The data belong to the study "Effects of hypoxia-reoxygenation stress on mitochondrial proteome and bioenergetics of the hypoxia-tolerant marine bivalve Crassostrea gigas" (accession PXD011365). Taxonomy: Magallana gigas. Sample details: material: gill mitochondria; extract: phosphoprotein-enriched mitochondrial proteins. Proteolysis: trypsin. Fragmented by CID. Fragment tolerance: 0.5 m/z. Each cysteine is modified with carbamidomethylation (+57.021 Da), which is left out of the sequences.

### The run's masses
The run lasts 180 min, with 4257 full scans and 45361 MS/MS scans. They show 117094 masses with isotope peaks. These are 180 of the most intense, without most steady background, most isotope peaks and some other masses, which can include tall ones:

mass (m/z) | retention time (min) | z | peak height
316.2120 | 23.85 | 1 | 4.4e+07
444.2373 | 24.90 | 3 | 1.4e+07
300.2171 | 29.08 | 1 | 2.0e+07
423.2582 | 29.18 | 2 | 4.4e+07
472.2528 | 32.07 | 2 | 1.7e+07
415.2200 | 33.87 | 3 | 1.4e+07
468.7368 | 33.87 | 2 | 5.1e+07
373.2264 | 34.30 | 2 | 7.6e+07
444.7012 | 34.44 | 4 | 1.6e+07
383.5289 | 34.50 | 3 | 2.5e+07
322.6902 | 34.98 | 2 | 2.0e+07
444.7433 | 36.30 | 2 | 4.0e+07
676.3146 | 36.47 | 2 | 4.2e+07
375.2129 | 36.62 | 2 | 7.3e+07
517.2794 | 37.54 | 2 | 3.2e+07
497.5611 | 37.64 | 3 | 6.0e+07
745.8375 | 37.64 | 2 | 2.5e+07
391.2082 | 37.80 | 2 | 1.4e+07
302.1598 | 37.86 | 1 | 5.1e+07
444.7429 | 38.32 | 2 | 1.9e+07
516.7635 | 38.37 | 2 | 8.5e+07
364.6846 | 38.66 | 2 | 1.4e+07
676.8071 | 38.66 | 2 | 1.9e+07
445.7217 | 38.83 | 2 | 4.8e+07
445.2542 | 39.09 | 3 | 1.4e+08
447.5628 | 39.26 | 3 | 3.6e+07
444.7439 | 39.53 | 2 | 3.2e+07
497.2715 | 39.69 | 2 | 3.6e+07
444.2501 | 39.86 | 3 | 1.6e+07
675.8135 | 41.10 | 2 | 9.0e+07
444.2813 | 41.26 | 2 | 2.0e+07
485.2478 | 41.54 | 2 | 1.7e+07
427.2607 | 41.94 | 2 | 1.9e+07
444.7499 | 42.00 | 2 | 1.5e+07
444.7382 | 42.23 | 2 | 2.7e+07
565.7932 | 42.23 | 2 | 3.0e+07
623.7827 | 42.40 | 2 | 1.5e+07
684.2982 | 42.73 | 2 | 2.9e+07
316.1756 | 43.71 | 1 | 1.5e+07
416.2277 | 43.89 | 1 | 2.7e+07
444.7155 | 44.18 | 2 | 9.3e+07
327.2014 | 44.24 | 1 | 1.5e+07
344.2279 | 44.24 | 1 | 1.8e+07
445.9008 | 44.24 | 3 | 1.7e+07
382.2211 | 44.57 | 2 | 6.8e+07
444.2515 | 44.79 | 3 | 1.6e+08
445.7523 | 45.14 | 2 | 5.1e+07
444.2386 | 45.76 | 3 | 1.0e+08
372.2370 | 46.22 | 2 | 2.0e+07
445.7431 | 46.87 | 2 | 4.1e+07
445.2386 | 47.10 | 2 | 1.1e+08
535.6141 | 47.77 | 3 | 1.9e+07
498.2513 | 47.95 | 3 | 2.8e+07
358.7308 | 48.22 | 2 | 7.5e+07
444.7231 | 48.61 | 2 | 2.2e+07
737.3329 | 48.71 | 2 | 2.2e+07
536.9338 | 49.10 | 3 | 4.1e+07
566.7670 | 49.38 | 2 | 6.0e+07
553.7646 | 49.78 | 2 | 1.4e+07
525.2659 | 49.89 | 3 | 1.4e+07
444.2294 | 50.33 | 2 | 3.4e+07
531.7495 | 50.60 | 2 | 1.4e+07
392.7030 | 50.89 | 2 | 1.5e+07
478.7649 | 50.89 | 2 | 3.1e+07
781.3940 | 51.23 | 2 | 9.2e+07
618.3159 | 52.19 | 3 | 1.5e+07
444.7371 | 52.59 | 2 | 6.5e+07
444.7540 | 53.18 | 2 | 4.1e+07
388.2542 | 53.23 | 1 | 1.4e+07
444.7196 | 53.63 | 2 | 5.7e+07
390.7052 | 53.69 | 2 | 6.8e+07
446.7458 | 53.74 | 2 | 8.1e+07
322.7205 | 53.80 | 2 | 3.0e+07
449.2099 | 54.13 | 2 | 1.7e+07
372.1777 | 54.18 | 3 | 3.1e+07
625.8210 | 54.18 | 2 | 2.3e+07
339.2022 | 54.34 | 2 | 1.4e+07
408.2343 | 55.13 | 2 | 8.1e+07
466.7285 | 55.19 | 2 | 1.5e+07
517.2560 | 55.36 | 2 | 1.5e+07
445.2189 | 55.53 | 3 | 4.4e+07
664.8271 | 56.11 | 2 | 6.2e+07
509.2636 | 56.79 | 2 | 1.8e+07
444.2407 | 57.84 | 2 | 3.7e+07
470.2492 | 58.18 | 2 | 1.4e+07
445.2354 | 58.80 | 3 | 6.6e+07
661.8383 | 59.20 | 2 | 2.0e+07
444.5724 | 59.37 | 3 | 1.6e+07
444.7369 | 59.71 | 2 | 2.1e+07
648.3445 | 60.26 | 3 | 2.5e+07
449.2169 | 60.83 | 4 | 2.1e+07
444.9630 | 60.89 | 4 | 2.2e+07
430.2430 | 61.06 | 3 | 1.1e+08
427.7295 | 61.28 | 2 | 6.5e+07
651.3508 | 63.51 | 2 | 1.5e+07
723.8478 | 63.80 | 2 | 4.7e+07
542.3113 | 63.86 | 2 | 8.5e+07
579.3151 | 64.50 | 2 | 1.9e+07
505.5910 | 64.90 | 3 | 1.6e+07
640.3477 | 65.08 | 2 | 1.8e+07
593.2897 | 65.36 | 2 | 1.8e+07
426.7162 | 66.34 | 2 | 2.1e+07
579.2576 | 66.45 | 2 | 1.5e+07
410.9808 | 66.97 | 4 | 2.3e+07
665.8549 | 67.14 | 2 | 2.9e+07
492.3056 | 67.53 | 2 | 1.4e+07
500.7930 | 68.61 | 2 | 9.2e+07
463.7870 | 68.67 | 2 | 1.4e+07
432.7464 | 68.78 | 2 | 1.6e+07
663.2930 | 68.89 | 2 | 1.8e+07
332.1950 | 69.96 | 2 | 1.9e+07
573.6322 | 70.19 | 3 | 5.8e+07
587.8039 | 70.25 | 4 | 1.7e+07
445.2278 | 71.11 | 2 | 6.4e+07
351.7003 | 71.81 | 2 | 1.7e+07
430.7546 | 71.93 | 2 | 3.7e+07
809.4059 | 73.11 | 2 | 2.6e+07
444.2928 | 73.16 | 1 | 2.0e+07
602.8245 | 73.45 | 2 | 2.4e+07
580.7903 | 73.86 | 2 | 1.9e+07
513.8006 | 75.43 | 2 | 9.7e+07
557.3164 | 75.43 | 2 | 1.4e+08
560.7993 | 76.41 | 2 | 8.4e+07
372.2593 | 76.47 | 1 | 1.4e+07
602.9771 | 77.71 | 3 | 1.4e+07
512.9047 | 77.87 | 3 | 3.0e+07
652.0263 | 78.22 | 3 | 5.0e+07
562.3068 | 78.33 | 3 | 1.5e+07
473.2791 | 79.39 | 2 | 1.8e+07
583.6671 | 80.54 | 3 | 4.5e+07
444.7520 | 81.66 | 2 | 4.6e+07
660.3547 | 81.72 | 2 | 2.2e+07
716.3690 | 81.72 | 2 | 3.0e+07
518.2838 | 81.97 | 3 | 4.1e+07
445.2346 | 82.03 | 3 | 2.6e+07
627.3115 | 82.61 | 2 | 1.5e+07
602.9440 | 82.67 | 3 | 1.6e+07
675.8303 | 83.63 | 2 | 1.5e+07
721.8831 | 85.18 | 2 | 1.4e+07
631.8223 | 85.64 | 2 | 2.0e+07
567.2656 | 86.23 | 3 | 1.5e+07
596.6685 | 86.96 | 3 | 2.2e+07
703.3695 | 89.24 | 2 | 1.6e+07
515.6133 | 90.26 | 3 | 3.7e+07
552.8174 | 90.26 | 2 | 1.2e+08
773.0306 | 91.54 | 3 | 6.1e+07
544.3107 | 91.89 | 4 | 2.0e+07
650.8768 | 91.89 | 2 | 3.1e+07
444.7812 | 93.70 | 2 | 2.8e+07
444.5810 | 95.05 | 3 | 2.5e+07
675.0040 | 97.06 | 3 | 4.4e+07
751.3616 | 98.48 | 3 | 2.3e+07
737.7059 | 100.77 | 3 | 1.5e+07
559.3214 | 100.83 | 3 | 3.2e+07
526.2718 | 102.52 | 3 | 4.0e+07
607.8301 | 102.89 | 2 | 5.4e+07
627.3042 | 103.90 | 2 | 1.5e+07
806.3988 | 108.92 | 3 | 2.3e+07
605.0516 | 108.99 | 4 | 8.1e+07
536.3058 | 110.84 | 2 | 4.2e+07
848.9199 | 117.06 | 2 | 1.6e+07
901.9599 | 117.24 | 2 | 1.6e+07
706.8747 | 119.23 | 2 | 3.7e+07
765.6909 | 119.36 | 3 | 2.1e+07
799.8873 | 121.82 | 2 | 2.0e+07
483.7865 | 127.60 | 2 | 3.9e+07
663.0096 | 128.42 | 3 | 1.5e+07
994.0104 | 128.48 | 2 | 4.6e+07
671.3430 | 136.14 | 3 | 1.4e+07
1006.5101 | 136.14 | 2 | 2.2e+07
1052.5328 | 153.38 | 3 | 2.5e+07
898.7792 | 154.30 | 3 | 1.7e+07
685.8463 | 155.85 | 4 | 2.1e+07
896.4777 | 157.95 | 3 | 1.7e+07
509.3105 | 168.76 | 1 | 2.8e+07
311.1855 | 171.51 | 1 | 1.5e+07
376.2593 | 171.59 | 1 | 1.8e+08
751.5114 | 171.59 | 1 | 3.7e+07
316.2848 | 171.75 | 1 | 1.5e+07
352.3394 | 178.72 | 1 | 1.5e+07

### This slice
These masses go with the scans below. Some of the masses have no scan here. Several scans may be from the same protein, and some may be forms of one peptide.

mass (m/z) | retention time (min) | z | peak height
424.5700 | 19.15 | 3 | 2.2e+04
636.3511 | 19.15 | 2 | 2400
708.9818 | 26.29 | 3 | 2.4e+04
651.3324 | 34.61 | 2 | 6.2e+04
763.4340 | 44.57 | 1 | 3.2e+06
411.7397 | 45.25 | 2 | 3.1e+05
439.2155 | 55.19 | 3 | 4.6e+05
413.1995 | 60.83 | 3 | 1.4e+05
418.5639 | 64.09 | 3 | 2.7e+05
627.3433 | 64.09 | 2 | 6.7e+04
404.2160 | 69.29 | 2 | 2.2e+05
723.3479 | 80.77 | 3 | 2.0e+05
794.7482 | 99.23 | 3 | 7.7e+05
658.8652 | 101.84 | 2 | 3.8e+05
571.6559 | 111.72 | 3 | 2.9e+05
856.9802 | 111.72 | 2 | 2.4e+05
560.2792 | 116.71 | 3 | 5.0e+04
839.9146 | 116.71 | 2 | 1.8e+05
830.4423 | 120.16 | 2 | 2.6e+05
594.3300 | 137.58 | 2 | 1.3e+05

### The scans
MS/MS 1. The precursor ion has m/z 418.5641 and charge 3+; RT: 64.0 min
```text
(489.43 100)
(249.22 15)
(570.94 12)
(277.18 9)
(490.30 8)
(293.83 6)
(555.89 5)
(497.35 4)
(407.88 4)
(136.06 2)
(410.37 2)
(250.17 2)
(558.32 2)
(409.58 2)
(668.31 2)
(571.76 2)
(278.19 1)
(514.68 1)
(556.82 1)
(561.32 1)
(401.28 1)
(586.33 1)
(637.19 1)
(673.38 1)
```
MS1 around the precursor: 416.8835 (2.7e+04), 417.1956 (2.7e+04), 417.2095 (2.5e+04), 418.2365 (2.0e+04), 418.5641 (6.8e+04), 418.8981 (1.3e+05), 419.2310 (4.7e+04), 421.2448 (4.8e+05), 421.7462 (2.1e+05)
Interpreted peaks:
- y4 or y8^2, 489.43
- a2, 249.22
- y9^2, 570.94
- b2, 277.18
- y5^2, 293.83
- y7^2, 407.88
- immonium Y, 136.06
- b5, 668.31
- y5, 586.33
Call: LYYIDPVKDK
Certainty: 0.99

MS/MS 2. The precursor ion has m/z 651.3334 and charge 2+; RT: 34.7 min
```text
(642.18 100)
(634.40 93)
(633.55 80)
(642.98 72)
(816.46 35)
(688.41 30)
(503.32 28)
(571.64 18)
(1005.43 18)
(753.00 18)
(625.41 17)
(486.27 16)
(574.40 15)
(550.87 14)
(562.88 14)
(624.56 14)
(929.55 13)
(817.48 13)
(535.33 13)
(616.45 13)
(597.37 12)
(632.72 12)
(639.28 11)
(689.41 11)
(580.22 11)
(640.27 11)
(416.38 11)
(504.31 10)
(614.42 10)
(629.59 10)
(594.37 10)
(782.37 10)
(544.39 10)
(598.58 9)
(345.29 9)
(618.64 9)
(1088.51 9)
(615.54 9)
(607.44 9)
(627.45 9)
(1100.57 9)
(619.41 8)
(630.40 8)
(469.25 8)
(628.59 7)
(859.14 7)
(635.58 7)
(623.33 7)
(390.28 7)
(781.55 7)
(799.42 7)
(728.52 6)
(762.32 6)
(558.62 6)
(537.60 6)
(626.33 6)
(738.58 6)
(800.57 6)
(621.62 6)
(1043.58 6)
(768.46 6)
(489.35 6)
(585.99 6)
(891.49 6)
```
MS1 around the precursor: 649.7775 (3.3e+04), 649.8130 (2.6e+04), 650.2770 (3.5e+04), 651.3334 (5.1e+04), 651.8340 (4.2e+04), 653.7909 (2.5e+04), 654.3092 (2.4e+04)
Interpreted peaks:
- parent-18^2, 642.18
- y8, 816.46
- y7, 688.41
- y5, 503.32
- b5, 486.27
- y6, 574.40
- y11^2, 550.87
- y9, 929.55
- y8 M+1, 817.48
- b6-17, 597.37
- y7 M+1, 689.41
- y4, 416.38
- y5 M+1, 504.31
- b6, 614.42
- y12^2, 594.37
- b8-17, 782.37
- y3, 345.29
- y11, 1100.57
- b5-17, 469.25
- y10, 1043.58
Call: NSGNLQNASAGLR
Certainty: 0.99

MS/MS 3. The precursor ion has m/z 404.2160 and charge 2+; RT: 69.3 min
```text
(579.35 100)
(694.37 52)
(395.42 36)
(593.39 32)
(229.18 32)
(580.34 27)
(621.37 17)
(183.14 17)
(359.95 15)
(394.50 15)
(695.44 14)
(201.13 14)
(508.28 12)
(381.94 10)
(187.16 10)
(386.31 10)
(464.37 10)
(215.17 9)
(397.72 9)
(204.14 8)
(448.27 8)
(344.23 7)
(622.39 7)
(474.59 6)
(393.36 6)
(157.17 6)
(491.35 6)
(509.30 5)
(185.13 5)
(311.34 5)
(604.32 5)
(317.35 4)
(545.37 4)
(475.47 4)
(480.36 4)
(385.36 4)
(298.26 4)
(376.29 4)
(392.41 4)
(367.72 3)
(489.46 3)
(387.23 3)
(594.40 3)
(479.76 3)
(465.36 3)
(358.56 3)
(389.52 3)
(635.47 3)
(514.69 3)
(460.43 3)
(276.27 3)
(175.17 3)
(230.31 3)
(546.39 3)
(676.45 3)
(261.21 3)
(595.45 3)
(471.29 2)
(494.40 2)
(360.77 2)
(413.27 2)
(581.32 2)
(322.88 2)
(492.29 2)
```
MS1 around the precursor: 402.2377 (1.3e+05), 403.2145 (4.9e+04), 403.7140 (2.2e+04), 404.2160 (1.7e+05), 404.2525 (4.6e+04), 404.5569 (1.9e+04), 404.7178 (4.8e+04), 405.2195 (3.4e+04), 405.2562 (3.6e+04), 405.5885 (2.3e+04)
Interpreted peaks:
- y5, 579.35
- y6, 694.37
- parent-18^2, 395.42
- b2, 229.18
- y5 M+1, 580.34
- y6 M+1, 695.44
- a2, 201.13
- y2-17, 187.16
- y4, 464.37
- y2, 204.14
- b3, 344.23
- b4, 491.35
- b5, 604.32
- y3, 317.35
- y4 M+1, 465.36
- y6-18, 676.45
- b4 M+1, 492.29
Call: LDDFLGK
Certainty: 0.98

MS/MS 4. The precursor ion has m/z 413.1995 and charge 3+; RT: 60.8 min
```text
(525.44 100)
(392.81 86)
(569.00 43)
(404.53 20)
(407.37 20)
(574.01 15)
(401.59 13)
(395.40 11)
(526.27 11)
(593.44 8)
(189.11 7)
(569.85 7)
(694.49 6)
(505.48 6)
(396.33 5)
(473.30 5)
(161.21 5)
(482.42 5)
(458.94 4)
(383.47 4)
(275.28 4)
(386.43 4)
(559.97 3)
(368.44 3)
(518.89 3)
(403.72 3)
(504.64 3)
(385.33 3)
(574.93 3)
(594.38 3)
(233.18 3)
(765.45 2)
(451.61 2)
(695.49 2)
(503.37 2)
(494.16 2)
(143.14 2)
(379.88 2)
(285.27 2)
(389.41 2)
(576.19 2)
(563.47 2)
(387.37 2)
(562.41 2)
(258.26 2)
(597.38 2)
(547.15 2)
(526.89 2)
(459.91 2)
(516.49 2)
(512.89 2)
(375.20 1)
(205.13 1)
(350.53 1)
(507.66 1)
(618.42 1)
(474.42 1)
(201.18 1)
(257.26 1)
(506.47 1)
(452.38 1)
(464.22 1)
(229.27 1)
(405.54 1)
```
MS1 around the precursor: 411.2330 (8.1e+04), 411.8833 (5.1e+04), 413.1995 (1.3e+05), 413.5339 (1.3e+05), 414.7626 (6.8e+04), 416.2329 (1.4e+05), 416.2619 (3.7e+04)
Interpreted peaks:
- y8^2, 525.44
- y9^2, 569.00
- y3, 404.53
- parent-18^3, 407.37
- b2, 189.11
- b4, 473.30
- a2, 161.21
- b8^2, 482.42
- y6^2, 383.47
- y2, 275.28
- b6^2, 368.44
- y6, 765.45
- y4, 503.37
- b4 M+1, 474.42
- y3 M+1, 405.54
Call: TSFHFDVEQK
Certainty: 0.99

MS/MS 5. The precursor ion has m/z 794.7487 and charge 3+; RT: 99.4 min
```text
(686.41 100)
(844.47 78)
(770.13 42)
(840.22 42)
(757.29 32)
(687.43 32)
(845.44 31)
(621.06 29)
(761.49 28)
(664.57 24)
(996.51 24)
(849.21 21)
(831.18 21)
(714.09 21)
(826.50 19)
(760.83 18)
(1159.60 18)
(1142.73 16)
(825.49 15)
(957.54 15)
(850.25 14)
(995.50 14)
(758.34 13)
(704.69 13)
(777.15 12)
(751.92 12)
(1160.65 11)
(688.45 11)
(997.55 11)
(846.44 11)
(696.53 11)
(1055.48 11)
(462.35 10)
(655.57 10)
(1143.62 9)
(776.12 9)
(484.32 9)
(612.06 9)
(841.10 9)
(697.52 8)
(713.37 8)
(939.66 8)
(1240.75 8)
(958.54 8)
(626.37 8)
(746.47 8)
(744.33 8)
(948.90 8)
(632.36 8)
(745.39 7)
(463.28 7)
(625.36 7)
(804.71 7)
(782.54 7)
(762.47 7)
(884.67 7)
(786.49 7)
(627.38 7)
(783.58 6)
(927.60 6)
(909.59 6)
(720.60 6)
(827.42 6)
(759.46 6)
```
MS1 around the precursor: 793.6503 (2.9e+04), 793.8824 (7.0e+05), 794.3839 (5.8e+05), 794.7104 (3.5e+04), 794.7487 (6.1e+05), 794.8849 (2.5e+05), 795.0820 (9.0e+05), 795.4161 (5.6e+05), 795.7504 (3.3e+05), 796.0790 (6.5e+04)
Interpreted peaks:
- y6, 686.41
- y8, 844.47
- b14^2, 770.13
- b16-18^2, 840.22
- y7, 757.29
- y6 M+1, 687.43
- y8 M+1, 845.44
- y12^2, 621.06
- y13^2, 664.57
- b16^2, 849.21
- y14^2, 714.09
- y8-18, 826.50
- b10, 1142.73
- y9, 957.54
- y7 M+1, 758.34
- b13^2, 713.37
- y12, 1240.75
- y9 M+1, 958.54
- b5, 626.37
Call: KPLTWQTTVSPDAISAPGLEDR
Certainty: 0.90

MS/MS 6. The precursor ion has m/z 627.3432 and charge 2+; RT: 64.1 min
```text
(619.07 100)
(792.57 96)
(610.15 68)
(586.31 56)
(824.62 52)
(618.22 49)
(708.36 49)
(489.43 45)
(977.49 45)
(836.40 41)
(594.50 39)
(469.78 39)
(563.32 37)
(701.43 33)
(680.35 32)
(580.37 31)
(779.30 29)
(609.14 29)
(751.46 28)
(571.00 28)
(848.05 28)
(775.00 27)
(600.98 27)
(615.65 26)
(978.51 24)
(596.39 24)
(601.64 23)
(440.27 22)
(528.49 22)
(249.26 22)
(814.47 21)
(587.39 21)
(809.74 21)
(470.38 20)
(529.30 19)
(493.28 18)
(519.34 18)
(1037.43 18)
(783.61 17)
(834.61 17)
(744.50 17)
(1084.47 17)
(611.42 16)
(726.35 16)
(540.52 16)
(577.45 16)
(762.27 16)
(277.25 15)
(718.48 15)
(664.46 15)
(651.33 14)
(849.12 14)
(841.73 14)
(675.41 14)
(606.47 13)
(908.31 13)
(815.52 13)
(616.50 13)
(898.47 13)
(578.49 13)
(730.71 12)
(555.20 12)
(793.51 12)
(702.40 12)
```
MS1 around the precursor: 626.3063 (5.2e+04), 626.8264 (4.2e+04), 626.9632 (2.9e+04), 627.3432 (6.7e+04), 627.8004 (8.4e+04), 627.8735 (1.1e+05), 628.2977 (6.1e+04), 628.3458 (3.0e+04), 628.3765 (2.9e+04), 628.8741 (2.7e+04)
The same neutral mass as scan 1, at another charge and at about the same time. Recurring here: that scan's b2, y5 and y9^2.
Interpreted peaks:
- y5, 586.31
- parent-18^2, 618.22
- y4 or y8^2, 489.43
- y8, 977.49
- y6, 701.43
- y9^2, 571.00
- y8 M+1, 978.51
- b3, 440.27
- a2, 249.26
- y7, 814.47
- y5 M+1, 587.39
- b2, 277.25
- y7 M+1, 815.52
- y6 M+1, 702.40
Call: LYYIDPVKDK
Certainty: 0.98

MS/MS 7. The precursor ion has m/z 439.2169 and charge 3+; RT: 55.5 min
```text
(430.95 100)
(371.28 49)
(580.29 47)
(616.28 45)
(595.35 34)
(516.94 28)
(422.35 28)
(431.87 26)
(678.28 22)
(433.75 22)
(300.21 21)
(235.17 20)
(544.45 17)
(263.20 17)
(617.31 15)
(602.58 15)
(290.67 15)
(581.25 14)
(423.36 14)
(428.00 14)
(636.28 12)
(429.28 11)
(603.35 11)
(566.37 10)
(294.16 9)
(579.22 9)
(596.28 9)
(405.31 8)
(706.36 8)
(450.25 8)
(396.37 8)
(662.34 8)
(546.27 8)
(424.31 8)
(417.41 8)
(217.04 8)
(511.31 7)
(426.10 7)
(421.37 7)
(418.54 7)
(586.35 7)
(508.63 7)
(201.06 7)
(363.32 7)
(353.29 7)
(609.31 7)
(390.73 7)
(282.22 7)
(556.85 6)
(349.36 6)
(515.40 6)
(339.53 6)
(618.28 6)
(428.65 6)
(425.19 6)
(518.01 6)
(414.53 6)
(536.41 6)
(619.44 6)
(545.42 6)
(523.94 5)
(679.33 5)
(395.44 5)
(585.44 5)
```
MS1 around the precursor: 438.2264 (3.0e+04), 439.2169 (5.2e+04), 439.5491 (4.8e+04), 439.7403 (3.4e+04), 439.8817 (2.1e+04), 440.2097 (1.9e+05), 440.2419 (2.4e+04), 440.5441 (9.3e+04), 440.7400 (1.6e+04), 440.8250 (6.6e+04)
Interpreted peaks: none
Call: unknown

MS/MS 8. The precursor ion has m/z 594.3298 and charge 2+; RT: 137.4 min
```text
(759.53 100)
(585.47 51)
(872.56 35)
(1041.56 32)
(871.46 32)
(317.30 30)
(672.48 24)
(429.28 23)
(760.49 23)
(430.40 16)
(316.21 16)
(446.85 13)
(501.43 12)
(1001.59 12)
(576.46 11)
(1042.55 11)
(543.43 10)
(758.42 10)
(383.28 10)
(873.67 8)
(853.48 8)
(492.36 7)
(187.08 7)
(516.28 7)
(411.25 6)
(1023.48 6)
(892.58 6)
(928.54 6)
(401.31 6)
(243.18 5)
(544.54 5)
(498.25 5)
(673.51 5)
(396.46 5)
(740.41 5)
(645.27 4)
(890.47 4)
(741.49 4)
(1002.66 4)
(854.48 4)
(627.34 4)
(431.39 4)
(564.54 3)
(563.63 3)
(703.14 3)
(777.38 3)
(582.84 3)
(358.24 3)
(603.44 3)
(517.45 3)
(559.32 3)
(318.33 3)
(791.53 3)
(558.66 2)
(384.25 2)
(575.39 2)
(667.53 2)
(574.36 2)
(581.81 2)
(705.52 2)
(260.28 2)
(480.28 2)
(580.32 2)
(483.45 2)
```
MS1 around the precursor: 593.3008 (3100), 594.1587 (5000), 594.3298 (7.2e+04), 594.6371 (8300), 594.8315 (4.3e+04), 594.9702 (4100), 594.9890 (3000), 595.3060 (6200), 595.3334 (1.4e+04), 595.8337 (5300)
Interpreted peaks:
- y7, 759.53
- parent-18^2, 585.47
- y8, 872.56
- b10, 1041.56
- b8, 871.46
- y3, 317.30
- y6, 672.48
- b4, 429.28
- y7 M+1, 760.49
- y4, 430.40
- b3, 316.21
- y9^2, 501.43
- y9, 1001.59
- b10 M+1, 1042.55
- y5, 543.43
- b7, 758.42
- y8 M+1, 873.67
- b8-18, 853.48
- b2, 187.08
- b5, 516.28
- b4-18, 411.25
- b9, 928.54
- a4, 401.31
- y2-17, 243.18
- y5 M+1, 544.54
- b5-18, 498.25
- y6 M+1, 673.51
- b7-18, 740.41
- b6, 645.27
- y9 M+1, 1002.66
- b8-18 M+1, 854.48
- b6-18, 627.34
- y4 M+1, 431.39
- b5 M+1, 517.45
- y2, 260.28
Call: ADELSELLGIK
Certainty: 0.99

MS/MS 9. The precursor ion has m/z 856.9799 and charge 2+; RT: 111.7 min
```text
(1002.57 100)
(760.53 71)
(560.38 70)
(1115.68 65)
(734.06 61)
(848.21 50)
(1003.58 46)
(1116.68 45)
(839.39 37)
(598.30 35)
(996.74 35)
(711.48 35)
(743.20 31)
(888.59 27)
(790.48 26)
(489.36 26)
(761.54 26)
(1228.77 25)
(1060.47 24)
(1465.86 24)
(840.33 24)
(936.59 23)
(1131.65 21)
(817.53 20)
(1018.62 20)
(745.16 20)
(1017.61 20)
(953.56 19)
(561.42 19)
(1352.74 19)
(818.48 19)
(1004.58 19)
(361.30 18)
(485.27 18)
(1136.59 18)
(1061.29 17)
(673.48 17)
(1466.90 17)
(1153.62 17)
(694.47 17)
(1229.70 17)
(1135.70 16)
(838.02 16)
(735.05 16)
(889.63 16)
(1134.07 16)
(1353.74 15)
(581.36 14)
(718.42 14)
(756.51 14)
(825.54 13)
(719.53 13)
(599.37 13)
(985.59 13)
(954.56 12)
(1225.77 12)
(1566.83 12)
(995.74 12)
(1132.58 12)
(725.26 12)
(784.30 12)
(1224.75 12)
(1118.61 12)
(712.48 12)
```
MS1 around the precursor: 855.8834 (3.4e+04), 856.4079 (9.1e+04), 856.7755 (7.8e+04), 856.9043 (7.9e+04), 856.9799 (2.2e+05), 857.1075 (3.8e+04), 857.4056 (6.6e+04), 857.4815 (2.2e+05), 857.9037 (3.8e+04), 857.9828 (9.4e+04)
Interpreted peaks:
- y9, 1002.57
- y7, 760.53
- y5, 560.38
- y10, 1115.68
- parent-18^2, 848.21
- y9 M+1, 1003.58
- y10 M+1, 1116.68
- b5, 598.30
- b6, 711.48
- y13^2, 743.20
- y8, 888.59
- y4, 489.36
- y7 M+1, 761.54
- y11, 1228.77
- b13, 1465.86
- b8-17, 936.59
- b8, 953.56
- y5 M+1, 561.42
- b12, 1352.74
- y3, 361.30
- b4, 485.27
- b10-17, 1136.59
- y6, 673.48
- b10, 1153.62
- b6-17, 694.47
- y11 M+1, 1229.70
- b10-18, 1135.70
- y8 M+1, 889.63
- b12 M+1, 1353.74
- b5-17, 581.36
- b7, 825.54
- b5 M+1, 599.37
- y9-17, 985.59
- b8 M+1, 954.56
- b14, 1566.83
- b11, 1224.75
- b6 M+1, 712.48
Call: LDQQLLNQSIAQITK
Certainty: 0.99

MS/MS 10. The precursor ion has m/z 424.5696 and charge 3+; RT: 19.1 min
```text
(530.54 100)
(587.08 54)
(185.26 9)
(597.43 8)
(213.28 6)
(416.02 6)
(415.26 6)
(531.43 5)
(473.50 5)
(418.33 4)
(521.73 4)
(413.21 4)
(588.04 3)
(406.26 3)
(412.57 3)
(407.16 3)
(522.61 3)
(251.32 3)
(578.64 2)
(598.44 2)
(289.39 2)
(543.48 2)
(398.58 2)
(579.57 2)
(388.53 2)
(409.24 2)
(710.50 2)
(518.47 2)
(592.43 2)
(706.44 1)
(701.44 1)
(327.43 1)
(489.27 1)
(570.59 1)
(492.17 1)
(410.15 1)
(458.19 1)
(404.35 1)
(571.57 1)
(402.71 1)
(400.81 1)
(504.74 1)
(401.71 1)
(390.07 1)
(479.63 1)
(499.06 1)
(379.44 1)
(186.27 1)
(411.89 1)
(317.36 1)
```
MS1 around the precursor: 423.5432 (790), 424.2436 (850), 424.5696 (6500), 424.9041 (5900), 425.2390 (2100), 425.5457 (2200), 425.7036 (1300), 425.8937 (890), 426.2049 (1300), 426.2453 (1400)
Interpreted peaks:
- y10^2, 530.54
- y11^2, 587.08
- a2, 185.26
- b2, 213.28
- y9^2, 473.50
Call: VLNVAEKNDAAK
Certainty: 0.99

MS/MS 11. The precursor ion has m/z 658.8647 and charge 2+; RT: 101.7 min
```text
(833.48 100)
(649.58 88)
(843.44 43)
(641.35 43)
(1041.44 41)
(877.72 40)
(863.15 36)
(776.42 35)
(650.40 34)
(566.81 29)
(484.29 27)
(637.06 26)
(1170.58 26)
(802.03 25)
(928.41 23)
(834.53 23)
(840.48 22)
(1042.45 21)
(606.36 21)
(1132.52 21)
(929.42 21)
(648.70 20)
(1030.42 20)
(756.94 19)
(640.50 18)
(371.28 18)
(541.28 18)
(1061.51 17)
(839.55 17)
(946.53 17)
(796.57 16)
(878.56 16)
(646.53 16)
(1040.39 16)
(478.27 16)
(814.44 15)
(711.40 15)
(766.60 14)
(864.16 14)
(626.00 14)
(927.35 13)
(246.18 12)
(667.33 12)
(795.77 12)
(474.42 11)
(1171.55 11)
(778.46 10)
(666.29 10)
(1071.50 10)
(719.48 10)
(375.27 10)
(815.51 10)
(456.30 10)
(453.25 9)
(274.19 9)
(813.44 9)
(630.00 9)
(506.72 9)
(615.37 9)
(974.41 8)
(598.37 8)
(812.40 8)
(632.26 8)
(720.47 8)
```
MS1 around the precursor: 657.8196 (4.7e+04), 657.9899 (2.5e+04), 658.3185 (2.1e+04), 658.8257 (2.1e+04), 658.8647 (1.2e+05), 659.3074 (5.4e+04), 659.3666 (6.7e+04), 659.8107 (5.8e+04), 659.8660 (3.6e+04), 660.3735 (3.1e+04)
Interpreted peaks:
- y8, 833.48
- parent-18^2, 649.58
- y7, 776.42
- y11^2, 566.81
- b5, 484.29
- b12, 1170.58
- y8 M+1, 834.53
- y5, 606.36
- y11, 1132.52
- b4, 371.28
- b6, 541.28
- y10, 1061.51
- b9, 839.55
- y9, 946.53
- y4, 478.27
- b8, 711.40
- y2, 246.18
- b12 M+1, 1171.55
- b11, 1071.50
- y6, 719.48
- a5, 456.30
- b7, 598.37
Call: AIADLGGLQTMVK
Certainty: 0.99

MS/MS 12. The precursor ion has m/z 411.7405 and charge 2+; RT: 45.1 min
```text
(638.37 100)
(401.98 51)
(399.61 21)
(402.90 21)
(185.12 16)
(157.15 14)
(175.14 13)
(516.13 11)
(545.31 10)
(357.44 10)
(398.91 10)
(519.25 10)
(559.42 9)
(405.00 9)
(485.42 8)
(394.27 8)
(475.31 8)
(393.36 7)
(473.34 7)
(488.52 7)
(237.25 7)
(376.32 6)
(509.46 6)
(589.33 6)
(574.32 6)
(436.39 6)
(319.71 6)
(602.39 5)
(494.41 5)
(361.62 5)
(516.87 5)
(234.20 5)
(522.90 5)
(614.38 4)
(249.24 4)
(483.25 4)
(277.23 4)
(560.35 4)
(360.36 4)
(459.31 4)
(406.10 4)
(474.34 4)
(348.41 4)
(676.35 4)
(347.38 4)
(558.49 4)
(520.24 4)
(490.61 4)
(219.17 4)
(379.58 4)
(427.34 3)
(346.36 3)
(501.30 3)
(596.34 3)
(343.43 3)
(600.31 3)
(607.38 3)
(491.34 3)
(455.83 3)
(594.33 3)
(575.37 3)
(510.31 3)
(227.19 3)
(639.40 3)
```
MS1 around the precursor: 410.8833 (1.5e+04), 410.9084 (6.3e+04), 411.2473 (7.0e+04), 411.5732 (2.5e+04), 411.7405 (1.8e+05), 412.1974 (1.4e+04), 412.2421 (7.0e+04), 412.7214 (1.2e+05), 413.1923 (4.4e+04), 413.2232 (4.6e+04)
Interpreted peaks:
- y5, 638.37
- b2, 185.12
- a2, 157.15
- y4, 475.31
- b5, 589.33
- y2, 234.20
- b4-17, 459.31
- b6, 676.35
- y5 M+1, 639.40
Call: ALYQLSK
Certainty: 0.98

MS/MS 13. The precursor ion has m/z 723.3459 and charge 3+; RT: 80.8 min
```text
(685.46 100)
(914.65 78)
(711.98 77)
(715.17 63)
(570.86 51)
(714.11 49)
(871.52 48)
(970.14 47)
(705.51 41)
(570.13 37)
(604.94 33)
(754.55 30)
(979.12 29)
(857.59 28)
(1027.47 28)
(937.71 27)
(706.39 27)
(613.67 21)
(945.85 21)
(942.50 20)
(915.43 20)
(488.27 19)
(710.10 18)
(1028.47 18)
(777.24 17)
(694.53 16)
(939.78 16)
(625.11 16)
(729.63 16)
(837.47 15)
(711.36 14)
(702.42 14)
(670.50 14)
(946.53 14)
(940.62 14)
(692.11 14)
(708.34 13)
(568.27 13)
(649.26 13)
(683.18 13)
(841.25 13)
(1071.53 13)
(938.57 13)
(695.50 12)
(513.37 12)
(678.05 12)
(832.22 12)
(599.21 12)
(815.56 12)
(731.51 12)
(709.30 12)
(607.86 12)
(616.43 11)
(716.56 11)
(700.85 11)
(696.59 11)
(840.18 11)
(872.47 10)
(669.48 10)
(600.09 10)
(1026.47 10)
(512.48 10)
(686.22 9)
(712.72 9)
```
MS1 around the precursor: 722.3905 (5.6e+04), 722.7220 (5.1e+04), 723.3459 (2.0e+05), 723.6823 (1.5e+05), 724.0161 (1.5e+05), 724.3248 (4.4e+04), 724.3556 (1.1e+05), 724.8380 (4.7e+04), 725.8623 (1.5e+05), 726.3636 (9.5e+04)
Interpreted peaks:
- y18^3, 685.46
- y16^2, 914.65
- y6, 715.17
- y8, 871.52
- y11^2, 604.94
- y17^2, 979.12
- y15^2, 857.59
- y18^2, 1027.47
- b10^2, 613.67
- b17^2, 945.85
- y9, 942.50
- y4, 488.27
- y12^2, 670.50
- b11^2, 649.26
- y10, 1071.53
- b12^2, 678.05
- y5, 616.43
- y8 M+1, 872.47
Call: NPENCITMHEAGVVQPLMK
Certainty: 0.99

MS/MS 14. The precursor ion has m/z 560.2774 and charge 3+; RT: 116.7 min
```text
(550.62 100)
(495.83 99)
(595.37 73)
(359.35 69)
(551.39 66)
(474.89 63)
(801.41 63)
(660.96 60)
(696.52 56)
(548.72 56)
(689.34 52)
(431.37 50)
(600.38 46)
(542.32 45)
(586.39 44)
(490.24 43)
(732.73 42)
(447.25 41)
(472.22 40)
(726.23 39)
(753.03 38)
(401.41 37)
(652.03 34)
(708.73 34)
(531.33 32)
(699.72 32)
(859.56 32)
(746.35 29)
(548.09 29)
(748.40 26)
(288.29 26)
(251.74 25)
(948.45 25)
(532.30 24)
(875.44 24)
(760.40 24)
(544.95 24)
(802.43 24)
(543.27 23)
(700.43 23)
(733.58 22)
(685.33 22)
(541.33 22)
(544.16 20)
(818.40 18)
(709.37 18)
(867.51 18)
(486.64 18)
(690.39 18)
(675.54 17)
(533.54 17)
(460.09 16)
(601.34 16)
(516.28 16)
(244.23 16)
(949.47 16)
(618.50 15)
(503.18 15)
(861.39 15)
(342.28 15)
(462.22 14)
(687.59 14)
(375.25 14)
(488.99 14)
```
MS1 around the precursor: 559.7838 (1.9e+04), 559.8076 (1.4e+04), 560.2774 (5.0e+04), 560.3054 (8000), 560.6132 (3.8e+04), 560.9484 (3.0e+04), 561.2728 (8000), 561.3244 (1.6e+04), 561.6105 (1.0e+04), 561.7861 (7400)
Interpreted peaks:
- y8^2, 495.83
- y10^2 or b10-18^2, 595.37
- y3, 359.35
- b11^2, 660.96
- b12^2, 696.52
- b6, 689.34
- y7^2, 431.37
- y5, 600.38
- b4, 490.24
- y4 or b4-18, 472.22
- b13^2, 753.03
- y11^2, 652.03
- y12^2, 708.73
- b9-18^2, 531.33
- y2, 288.29
- y6, 760.40
- b7, 818.40
- b6 M+1, 690.39
- y5 M+1, 601.34
- y7, 861.39
- a4, 462.22
Call: DFNLAQETCQLAIR
Certainty: 0.99

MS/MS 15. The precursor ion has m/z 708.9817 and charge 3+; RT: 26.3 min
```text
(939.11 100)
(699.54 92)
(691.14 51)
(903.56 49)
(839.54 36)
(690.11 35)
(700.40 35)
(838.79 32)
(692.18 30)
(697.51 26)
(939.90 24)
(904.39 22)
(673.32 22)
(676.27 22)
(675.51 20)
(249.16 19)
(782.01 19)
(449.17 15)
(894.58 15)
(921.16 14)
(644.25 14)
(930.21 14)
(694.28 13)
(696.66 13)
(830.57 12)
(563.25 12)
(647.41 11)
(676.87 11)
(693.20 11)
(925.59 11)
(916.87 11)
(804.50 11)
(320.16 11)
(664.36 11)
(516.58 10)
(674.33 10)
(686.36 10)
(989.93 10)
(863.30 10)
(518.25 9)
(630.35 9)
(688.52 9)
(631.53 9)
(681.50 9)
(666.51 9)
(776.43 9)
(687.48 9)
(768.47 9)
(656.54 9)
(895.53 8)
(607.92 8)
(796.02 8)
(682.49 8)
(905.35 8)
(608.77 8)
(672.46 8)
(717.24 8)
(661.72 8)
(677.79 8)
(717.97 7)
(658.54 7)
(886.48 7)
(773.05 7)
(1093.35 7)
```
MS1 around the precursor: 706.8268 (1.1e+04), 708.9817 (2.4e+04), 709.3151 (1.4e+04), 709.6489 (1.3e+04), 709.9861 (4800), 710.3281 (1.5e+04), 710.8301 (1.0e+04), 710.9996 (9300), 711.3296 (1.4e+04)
Interpreted peaks:
- y16^2, 939.11
- y15^2, 903.56
- y14^2, 838.79
- b12^2, 675.51
- b2, 249.16
- y13^2, 782.01
- b4, 449.17
- b5, 563.25
- y5, 647.41
- b16^2, 925.59
- b14^2, 804.50
- b3, 320.16
- b17^2, 989.93
- b8, 863.30
- y4, 518.25
- y5-17, 630.35
- y6, 776.43
- y12^2, 717.24
- y7-18, 886.48
- y13-18^2, 773.05
- b10, 1093.35
Call: [-17.0265]-QHAENEGNTEKQEEIEEK
Certainty: 0.99

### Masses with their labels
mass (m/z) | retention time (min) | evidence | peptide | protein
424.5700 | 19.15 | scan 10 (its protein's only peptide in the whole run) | VLNVAEKNDAAK | DNA topoisomerase (A0A8W8MGQ3) (rests on one peptide)
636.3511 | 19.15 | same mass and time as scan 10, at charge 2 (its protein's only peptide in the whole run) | VLNVAEKNDAAK | DNA topoisomerase (A0A8W8MGQ3) (rests on one peptide)
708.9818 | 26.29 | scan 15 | [-17.0265]-QHAENEGNTEKQEEIEEK | Armadillo repeat-containing protein 4 (A0A8W8L239)
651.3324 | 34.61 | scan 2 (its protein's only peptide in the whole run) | NSGNLQNASAGLR | PH domain-containing protein (A0A8W8IJ88) (rests on one peptide)
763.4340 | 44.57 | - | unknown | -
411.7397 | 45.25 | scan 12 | ALYQLSK | Armadillo repeat-containing protein 4 (A0A8W8L239)
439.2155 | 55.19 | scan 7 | unknown | -
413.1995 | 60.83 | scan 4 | TSFHFDVEQK | Nardilysin (A0A8W8J0G1)
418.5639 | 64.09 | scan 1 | LYYIDPVKDK | Nardilysin (A0A8W8J0G1)
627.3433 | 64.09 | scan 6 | LYYIDPVKDK | Nardilysin (A0A8W8J0G1)
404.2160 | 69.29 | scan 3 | LDDFLGK | Nardilysin (A0A8W8J0G1)
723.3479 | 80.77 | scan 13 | NPENCITMHEAGVVQPLMK | Armadillo repeat-containing protein 4 (A0A8W8L239)
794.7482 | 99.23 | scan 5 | KPLTWQTTVSPDAISAPGLEDR | Armadillo repeat-containing protein 4 (A0A8W8L239)
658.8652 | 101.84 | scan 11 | AIADLGGLQTMVK | Armadillo repeat-containing protein 4 (A0A8W8L239)
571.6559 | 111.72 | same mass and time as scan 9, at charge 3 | LDQQLLNQSIAQITK | Armadillo repeat-containing protein 4 (A0A8W8L239)
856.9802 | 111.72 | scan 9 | LDQQLLNQSIAQITK | Armadillo repeat-containing protein 4 (A0A8W8L239)
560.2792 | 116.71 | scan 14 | DFNLAQETCQLAIR | Armadillo repeat-containing protein 4 (A0A8W8L239)
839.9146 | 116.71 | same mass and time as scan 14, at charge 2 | DFNLAQETCQLAIR | Armadillo repeat-containing protein 4 (A0A8W8L239)
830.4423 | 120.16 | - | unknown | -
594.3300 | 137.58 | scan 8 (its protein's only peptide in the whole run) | ADELSELLGIK | Cat eye syndrome critical region protein 5 (A0A8W8LS62) (rests on one peptide)

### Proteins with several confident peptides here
- Scans 1, 3, 4 and 6: 3 peptides of Nardilysin (A0A8W8J0G1, Magallana gigas). These scans cover residues 110-116, 130-139 and 286-295 of its 1013 residues.
- Scans 5, 9, 11, 12, 13, 14 and 15: 7 peptides of Armadillo repeat-containing protein 4 (A0A8W8L239, Magallana gigas). These scans cover residues 61-82, 179-196, 209-223, 504-517, 556-568 and 1008-1033 of its 1066 residues.